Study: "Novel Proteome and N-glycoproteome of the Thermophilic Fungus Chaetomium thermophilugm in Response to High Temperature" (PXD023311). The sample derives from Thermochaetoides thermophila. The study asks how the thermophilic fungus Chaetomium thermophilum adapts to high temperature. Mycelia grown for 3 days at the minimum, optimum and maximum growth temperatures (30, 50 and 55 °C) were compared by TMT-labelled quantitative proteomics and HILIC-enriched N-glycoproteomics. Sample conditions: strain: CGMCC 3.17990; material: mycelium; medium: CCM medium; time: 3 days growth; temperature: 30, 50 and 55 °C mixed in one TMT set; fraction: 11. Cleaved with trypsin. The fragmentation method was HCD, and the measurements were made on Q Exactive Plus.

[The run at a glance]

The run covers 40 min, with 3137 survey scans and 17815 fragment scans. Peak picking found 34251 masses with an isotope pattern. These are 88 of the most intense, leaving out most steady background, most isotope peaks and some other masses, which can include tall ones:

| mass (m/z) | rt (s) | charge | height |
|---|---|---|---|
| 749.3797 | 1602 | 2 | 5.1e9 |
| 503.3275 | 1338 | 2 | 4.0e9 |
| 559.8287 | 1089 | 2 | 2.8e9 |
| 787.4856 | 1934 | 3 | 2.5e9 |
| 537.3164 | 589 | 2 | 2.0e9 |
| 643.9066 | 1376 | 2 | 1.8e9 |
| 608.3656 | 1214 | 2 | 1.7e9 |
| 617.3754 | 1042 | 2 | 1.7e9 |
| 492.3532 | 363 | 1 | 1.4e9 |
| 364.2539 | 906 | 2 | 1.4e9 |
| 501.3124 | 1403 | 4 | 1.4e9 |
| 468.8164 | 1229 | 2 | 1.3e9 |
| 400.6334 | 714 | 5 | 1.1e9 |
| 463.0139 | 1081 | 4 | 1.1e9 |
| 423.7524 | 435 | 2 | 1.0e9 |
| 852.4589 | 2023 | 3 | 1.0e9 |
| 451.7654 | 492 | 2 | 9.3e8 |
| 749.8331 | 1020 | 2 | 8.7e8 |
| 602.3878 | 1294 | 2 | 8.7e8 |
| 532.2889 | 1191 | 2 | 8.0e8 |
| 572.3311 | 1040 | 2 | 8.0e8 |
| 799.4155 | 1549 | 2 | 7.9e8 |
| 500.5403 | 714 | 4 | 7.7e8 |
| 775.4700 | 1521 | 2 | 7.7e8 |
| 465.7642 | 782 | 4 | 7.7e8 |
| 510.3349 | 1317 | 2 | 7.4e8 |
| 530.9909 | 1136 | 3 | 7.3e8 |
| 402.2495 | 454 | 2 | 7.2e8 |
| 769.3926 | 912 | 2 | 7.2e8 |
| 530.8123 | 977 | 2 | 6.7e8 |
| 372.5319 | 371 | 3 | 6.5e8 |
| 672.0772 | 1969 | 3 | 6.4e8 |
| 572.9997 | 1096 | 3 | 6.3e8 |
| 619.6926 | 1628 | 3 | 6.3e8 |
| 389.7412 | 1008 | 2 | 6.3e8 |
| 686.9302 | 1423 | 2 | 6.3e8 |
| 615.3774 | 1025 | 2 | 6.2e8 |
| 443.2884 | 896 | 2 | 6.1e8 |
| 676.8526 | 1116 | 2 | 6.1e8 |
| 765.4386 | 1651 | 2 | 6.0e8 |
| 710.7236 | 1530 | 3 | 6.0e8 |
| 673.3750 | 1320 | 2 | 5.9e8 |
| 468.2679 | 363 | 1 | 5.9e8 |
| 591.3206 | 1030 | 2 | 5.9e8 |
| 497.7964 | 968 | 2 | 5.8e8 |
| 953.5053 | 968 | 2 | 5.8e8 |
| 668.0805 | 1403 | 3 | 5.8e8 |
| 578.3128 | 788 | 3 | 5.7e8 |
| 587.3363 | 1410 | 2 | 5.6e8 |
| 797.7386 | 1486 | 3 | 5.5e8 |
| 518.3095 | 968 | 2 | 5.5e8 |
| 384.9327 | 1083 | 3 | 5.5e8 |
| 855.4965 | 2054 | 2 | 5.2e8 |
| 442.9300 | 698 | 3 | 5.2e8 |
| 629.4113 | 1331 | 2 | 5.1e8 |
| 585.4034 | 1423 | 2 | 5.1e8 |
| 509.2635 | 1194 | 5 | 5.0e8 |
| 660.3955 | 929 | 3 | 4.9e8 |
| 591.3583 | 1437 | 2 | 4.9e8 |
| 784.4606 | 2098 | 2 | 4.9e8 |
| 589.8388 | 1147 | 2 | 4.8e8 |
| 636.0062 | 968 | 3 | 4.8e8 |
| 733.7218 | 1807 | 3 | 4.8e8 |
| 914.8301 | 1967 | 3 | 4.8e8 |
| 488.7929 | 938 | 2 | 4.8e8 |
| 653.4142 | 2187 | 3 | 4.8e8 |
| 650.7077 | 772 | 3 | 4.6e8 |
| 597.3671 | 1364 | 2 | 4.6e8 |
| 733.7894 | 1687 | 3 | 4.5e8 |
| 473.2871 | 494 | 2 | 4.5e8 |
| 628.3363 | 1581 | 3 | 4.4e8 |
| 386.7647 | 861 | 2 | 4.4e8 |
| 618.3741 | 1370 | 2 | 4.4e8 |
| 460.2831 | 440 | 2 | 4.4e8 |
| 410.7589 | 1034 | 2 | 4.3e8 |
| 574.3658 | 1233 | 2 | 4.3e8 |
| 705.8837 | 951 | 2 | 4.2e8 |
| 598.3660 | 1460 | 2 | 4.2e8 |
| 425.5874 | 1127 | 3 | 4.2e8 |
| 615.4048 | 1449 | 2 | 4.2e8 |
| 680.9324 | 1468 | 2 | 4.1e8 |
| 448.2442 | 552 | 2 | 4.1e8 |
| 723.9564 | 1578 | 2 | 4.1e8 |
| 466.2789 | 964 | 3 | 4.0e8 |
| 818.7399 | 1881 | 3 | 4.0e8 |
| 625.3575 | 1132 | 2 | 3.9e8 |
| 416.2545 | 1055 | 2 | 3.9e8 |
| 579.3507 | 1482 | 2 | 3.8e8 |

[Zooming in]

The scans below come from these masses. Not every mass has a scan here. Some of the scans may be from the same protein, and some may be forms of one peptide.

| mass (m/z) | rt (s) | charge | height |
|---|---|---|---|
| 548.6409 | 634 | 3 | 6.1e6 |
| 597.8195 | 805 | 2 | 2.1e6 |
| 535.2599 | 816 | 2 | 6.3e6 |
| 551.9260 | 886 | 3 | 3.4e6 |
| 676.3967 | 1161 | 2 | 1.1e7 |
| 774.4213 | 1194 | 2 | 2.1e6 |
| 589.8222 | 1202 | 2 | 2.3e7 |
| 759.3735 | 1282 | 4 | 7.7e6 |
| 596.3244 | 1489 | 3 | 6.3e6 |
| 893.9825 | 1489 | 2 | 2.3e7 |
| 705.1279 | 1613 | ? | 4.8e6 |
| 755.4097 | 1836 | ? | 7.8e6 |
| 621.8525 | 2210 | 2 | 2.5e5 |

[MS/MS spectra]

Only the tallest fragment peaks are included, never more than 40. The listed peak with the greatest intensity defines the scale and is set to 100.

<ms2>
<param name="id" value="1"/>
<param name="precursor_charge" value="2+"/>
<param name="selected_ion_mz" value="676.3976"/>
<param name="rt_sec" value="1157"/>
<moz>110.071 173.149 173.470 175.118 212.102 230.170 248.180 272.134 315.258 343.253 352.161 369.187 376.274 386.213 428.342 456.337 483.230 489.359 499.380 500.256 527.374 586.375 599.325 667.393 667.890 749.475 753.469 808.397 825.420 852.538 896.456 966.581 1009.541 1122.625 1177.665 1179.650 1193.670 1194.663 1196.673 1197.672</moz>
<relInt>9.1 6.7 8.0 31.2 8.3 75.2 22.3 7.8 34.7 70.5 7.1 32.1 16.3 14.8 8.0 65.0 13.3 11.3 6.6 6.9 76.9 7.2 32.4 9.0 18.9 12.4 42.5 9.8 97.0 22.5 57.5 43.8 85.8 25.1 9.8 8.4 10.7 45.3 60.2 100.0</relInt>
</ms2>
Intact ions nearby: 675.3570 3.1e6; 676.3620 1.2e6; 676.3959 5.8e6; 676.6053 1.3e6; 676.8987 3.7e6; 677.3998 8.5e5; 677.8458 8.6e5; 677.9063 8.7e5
Proposed peptides:
* (+229.16)-LLAPEVNPNR	very strong, 99%
Matched peaks: 825.420 y7 | 1009.541 y9 | 527.374 b3 | 230.170 intact tag | 343.253 b1 | 456.337 b2 | 896.456 y8 | 966.581 b7 | 753.469 b5 | 315.258 a1 | 599.325 y5 | 369.187 y3-NH3 | 175.118 y1 | 852.538 b6 | 667.890 precursor-NH3++ | 386.213 y3 | 483.230 y4-NH3 | 808.397 y7-NH3 | 1177.665 b9 | 667.393 precursor-H2O++ | 212.102 internal-NP | 428.342 a2 | 272.134 y2-NH3 | 500.256 y4 | 499.380 a3

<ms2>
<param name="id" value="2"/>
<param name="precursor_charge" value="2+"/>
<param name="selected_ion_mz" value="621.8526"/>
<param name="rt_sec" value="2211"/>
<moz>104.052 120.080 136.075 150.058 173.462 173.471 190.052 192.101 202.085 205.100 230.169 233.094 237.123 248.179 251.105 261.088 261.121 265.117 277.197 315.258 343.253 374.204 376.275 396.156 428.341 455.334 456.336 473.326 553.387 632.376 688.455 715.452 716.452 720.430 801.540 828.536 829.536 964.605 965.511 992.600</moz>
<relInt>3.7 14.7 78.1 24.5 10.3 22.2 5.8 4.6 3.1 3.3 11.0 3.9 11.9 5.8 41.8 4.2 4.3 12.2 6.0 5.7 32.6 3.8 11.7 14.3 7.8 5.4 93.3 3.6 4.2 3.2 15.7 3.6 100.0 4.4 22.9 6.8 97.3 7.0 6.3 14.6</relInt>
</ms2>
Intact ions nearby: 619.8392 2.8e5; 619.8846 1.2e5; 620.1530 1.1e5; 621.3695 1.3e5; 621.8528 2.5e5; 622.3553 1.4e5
Proposed peptides:
* (+229.16)-LIPYLYTM	very strong, 99%
Matched peaks: 716.452 b4 | 829.536 b5 | 456.336 b2 | 136.075 imm(Y) | 251.105 y2 | 343.253 b1 | 150.058 y1 | 801.540 a5 | 688.455 a4 | 992.600 b6 | 396.156 y3-H2O | 265.117 internal-YT | 237.123 internal-YT-CO | 230.169 intact tag | 428.341 a2 | 964.605 a6 | 315.258 a1 | 261.121 internal-PY | 553.387 b3 | 233.094 y2-H2O | 374.204 internal-IPY | 104.052 imm(M)

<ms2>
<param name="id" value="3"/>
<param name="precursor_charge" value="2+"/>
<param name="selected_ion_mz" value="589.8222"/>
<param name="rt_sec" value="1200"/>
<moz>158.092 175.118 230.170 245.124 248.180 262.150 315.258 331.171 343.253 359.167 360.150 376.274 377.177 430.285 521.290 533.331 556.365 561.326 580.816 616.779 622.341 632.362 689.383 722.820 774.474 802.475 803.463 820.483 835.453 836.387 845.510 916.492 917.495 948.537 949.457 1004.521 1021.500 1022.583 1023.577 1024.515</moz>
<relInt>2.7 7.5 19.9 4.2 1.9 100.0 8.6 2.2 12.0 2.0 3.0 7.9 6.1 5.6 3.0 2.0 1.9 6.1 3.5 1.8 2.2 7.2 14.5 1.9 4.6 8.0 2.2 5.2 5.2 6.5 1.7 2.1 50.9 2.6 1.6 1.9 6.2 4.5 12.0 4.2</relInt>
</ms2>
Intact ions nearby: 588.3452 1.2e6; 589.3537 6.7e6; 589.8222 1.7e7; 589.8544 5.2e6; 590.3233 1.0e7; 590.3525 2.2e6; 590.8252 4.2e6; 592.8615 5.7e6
Proposed peptides:
* (+229.16)-ISMAGLN(+0.98)SR	very strong, 99%
Matched peaks: 262.150 y2 | 917.495 b7 | 230.170 intact tag | 689.383 b5 | 343.253 b1 | 315.258 a1 | 802.475 b6 | 175.118 y1 | 632.362 b4 | 836.387 y8 | 561.326 b3 | 377.177 y3 | 430.285 b2 | 774.474 a6 | 245.124 y2-NH3 | 580.816 precursor-H2O++ | 360.150 y3-NH3 | 158.092 y1-NH3 | 359.167 y3-H2O | 533.331 a3 | 1004.521 b8

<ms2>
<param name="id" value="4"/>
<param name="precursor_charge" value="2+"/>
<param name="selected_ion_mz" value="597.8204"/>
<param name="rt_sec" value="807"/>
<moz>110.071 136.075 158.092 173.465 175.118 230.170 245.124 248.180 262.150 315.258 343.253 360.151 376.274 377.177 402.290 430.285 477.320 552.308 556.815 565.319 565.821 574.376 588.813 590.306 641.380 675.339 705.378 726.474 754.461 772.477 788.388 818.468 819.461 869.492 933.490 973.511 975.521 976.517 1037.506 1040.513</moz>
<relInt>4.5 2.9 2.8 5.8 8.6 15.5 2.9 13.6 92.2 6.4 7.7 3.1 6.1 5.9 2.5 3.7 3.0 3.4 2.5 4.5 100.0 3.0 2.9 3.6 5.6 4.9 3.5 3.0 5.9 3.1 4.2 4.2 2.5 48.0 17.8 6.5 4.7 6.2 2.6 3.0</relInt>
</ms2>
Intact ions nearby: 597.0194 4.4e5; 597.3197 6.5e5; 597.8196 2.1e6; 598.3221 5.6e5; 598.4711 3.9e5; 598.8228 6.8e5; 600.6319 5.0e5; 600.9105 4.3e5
Compared with scan 3, this peptide measures about 16.00 Da heavier. Recurring here: scan 3's b1, b2, y1, y2 and y3. Moved by the same mass: scan 3's b5 to 705.378, b6 to 818.468, b7 to 933.490.
Proposed peptides:
* (+229.16)-ISM(+15.99)AGLN(+0.98)SR	very strong, 99%
Matched peaks: 565.821 precursor-CH4SO++ | 262.150 y2 | 869.492 b7-CH4SO | 933.490 b7 | 230.170 intact tag | 175.118 y1 | 343.253 b1 | 315.258 a1 | 754.461 b6-CH4SO | 377.177 y3 | 641.380 b5-CH4SO | 818.468 b6 | 788.388 y8-CH4SO | 430.285 b2 | 705.378 b5 | 360.151 y3-NH3 | 588.813 precursor-H2O++ | 245.124 y2-NH3 | 158.092 y1-NH3 | 402.290 a2

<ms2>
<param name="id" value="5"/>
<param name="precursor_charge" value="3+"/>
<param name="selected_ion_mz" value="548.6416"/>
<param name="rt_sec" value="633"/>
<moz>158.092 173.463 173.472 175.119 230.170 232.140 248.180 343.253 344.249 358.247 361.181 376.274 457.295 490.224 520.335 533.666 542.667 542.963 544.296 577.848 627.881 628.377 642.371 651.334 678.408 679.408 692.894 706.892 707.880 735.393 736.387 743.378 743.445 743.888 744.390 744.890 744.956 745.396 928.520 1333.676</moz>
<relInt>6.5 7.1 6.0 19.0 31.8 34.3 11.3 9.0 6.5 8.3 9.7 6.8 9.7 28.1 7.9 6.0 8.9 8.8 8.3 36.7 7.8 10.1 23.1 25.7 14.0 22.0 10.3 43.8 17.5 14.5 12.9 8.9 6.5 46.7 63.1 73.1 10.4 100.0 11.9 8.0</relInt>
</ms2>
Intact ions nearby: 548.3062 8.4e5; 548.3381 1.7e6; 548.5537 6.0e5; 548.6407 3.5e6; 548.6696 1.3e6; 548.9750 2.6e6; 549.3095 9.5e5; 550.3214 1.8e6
Proposed peptides:
* (+229.16)-LGGPQK(+229.16)DEEGR	very strong, 99%
Matched peaks: 706.892 b9++ | 577.848 b7++ | 232.140 y2 | 230.170 intact tag | 490.224 y4 | 651.334 y10++ | 642.371 b8++ | 175.119 y1 | 361.181 y3 | 457.295 b3 | 343.253 b1 | 542.963 precursor-NH3+++ | 520.335 b6++ | 158.092 y1-NH3

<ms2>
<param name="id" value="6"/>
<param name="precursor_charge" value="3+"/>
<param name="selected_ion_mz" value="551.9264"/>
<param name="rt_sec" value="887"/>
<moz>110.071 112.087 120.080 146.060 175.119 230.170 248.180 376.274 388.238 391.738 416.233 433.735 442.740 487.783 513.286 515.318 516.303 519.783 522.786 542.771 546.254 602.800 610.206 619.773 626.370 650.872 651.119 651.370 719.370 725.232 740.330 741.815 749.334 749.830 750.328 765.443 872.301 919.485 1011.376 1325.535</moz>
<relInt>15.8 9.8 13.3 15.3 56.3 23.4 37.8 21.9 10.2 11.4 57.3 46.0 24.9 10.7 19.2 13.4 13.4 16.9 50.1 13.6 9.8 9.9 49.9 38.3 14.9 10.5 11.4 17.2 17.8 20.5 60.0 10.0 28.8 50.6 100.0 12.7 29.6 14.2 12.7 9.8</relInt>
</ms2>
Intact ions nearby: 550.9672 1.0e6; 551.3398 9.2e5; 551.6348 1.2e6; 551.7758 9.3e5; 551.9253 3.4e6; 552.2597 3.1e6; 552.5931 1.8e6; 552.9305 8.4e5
Proposed peptides:
* (+229.16)-GEPIRFDC(+57.02)C(+57.02)DR	very strong, 99%
Matched peaks: 740.330 b10++ | 416.233 b2 | 175.119 y1 | 522.786 b7++ | 610.206 y4 | 619.773 y9++ | 872.301 y6 | 230.170 intact tag | 725.232 y5 | 513.286 b3 | 626.370 b4 | 120.080 imm(F) | 765.443 b5-NH3 | 1011.376 y7-NH3 | 391.738 b5++ | 388.238 a2 | 602.800 b8++ | 112.087 imm(R-NH3) | 546.254 precursor-NH3+++

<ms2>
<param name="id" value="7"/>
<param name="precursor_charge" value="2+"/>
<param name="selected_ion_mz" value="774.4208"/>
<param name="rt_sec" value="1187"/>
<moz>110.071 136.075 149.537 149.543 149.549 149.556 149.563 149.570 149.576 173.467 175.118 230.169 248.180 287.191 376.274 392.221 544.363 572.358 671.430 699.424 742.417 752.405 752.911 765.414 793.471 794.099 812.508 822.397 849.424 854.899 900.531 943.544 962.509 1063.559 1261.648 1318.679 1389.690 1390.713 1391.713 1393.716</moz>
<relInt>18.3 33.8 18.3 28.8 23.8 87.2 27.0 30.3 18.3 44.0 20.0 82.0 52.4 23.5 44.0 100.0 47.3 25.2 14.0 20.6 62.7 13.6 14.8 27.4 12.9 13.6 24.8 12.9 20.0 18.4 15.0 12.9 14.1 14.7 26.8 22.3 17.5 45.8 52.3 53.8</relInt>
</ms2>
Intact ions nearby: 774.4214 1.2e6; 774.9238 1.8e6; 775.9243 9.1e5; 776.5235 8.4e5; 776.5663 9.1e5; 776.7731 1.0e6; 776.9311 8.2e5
Proposed peptides:
* (+229.16)-GPTTILMSSQGAR	very strong, 99%
Matched peaks: 230.169 intact tag | 765.414 precursor-H2O++ | 1261.648 y12 | 812.508 b6 | 287.191 b1 | 699.424 b5 | 849.424 y8 | 175.118 y1 | 1063.559 y10 | 962.509 y9 | 671.430 a5 | 943.544 b7

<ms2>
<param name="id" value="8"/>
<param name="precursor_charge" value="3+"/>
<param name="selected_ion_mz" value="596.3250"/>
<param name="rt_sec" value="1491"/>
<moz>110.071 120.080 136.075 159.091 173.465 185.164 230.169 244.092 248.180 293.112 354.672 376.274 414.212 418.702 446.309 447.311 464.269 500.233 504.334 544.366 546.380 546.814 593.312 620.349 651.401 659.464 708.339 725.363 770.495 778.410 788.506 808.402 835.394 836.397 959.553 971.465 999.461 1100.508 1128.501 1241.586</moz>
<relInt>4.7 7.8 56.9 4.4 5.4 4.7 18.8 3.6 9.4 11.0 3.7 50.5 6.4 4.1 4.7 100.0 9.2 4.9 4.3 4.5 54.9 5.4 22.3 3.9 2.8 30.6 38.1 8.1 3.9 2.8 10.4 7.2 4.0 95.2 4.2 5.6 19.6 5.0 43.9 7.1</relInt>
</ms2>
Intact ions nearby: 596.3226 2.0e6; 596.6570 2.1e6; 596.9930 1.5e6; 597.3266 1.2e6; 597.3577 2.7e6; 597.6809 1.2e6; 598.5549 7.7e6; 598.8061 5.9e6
Proposed peptides:
* (+229.16)-SFEDQYELVAK(+229.16)	very strong, 99%
Matched peaks: 447.311 y2 | 836.397 b5 | 136.075 imm(Y) | 546.380 y3 | 376.274 y1 | 1128.501 b7 | 708.339 b4 | 659.464 y4 | 593.312 b3 | 999.461 b6 | 230.169 intact tag | 293.112 internal-YE | 788.506 y5 | 464.269 b2 | 120.080 imm(F) | 808.402 a5 | 1241.586 b8 | 971.465 a6 | 1100.508 a7 | 770.495 y5-H2O | 244.092 internal-DQ

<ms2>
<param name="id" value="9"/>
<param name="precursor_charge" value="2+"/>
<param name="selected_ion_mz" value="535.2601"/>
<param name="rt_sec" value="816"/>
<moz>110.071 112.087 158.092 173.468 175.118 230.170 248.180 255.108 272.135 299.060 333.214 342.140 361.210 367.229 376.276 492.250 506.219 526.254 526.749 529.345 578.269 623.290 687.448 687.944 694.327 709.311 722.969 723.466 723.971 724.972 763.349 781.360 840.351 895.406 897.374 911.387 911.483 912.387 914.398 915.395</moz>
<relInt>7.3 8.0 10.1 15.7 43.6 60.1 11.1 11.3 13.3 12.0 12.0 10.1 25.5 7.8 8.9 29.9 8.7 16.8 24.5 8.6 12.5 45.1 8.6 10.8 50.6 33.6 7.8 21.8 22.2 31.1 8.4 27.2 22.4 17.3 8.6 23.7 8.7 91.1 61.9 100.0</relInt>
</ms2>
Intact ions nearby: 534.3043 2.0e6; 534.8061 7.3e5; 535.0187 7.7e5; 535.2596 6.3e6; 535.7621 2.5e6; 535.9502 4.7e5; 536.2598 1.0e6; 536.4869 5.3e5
Proposed peptides:
* (+229.16)-MMMASNR	very strong, 99%
Matched peaks: 230.170 intact tag | 694.327 b4 | 623.290 b3 | 175.118 y1 | 709.311 y6 | 492.250 b2 | 781.360 b5 | 361.210 b1 | 526.749 precursor-NH3++ | 895.406 b6 | 526.254 precursor-H2O++ | 272.135 y2-NH3 | 578.269 y5 | 333.214 a1 | 158.092 y1-NH3 | 763.349 b5-H2O | 112.087 imm(R-NH3)

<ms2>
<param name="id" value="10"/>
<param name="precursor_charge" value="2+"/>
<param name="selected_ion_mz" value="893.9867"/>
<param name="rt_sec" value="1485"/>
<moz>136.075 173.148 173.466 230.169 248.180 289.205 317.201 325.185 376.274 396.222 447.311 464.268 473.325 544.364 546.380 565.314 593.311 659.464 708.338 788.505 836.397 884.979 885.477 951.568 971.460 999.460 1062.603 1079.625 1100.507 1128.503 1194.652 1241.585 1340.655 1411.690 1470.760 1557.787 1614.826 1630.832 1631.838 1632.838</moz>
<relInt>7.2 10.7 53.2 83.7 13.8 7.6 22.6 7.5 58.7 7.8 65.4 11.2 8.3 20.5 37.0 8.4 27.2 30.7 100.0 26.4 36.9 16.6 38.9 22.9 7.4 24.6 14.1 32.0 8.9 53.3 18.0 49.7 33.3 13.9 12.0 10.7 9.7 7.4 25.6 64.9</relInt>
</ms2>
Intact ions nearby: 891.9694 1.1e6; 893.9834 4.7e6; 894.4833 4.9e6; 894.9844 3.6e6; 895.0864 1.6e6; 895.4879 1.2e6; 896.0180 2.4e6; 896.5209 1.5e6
Same neutral mass as scan 8, at another charge and at about the same time. Recurring here: scan 8's b6, b7, b8, y1, y2, y3, y4 and y5.
Proposed peptides:
* (+229.16)-SFEDQYELVAK(+229.16)	very strong, 99%
Matched peaks: 708.338 b4 | 230.169 intact tag | 447.311 y2 | 376.274 y1 | 1128.503 b7 | 1241.585 b8 | 885.477 precursor-NH3++ | 546.380 y3 | 836.397 b5 | 1340.655 b9 | 1079.625 y7 | 659.464 y4 | 593.311 b3 | 788.505 y5 | 999.460 b6 | 951.568 y6 | 317.201 b1 | 1194.652 y8 | 884.979 precursor-H2O++ | 1062.603 y7-NH3 | 1411.690 b10 | 1470.760 y10 | 464.268 b2 | 1100.507 a7 | 565.314 a3 | 289.205 a1 | 971.460 a6 | 136.075 imm(Y)

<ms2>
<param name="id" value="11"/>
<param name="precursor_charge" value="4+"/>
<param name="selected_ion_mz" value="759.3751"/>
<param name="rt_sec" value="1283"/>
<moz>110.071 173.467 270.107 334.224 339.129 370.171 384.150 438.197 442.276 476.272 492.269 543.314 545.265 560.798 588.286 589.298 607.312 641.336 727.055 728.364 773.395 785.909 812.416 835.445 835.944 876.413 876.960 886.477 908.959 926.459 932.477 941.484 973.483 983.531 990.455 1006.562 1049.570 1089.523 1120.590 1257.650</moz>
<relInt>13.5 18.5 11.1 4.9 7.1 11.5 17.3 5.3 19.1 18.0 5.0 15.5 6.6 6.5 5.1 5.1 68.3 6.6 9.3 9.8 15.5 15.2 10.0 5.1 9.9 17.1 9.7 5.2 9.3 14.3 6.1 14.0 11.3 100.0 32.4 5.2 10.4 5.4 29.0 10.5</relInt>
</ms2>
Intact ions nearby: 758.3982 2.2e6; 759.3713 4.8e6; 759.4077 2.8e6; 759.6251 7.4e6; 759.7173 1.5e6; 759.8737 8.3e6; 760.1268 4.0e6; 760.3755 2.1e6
Proposed peptides:
* (+229.16)-M(+15.99)VMPGDNVEM(+15.99)VAEIHHPIAMEPGLR	very strong, 98%
Matched peaks: 983.531 y9 | 607.312 b3 | 990.455 b7 | 1120.590 y10 | 442.276 y4 | 476.272 b2 | 384.150 internal-PGDN | 876.413 b6 | 773.395 y7 | 543.314 b3-CH4SO | 785.909 y14++ | 926.459 b7-CH4SO | 941.484 y17-CH4SO++ | 110.071 imm(H) | 973.483 y17++ | 270.107 internal-PGD | 1257.650 y11 | 812.416 b6-CH4SO | 835.944 y15++ isotope | 876.960 y16-CH4SO++ | 908.959 y16++ | 560.798 y10++ | 1089.523 b8 | 886.477 y8 | 589.298 b3-H2O | 835.445 y15++ | 492.269 y9++

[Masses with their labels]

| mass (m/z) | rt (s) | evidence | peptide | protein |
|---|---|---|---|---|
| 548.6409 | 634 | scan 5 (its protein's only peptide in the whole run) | (+229.16)-LGGPQK(+229.16)DEEGR | DNA-directed RNA polymerase subunit beta (G0RZ86) (rests on one peptide) |
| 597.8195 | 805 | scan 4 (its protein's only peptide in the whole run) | (+229.16)-ISM(+15.99)AGLN(+0.98)SR | Aspartate aminotransferase (G0S4M3) (rests on one peptide) |
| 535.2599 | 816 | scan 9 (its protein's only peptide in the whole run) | (+229.16)-MMMASNR | Translocon Sec61/SecY plug domain-containing protein (G0SHC8) (rests on one peptide) |
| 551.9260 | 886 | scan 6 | (+229.16)-GEPIRFDC(+57.02)C(+57.02)DR | alpha-glucosidase (G0S4V9) |
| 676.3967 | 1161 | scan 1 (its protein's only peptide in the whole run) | (+229.16)-LLAPEVNPNR | Putative transcription factor involved in RNA polymerase II transcription regulation (G0RZT5) (rests on one peptide) |
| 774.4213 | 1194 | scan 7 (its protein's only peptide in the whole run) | (+229.16)-GPTTILMSSQGAR | Altered inheritance of mitochondria protein 24, mitochondrial (G0SBE8) (rests on one peptide) |
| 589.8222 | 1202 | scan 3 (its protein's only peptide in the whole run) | (+229.16)-ISMAGLN(+0.98)SR | Aspartate aminotransferase (G0S4M3) (rests on one peptide) |
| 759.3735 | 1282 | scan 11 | (+229.16)-M(+15.99)VMPGDNVEM(+15.99)VAEIHHPIAMEPGLR | Elongation factor Tu (G0SGB5) |
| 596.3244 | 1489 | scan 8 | (+229.16)-SFEDQYELVAK(+229.16) | alpha-glucosidase (G0S4V9) |
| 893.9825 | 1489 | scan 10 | (+229.16)-SFEDQYELVAK(+229.16) | alpha-glucosidase (G0S4V9) |
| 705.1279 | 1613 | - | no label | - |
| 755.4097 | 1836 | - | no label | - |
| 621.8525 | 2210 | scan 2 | (+229.16)-LIPYLYTM | alpha-glucosidase (G0S4V9) |

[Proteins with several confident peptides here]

- Scans 2, 6, 8 and 10: 3 peptides of alpha-glucosidase (CTHT_0031850, G0S4V9, Chaetomium thermophilum). These scans cover residues 288-298, 307-317 and 490-497 of its 831 residues.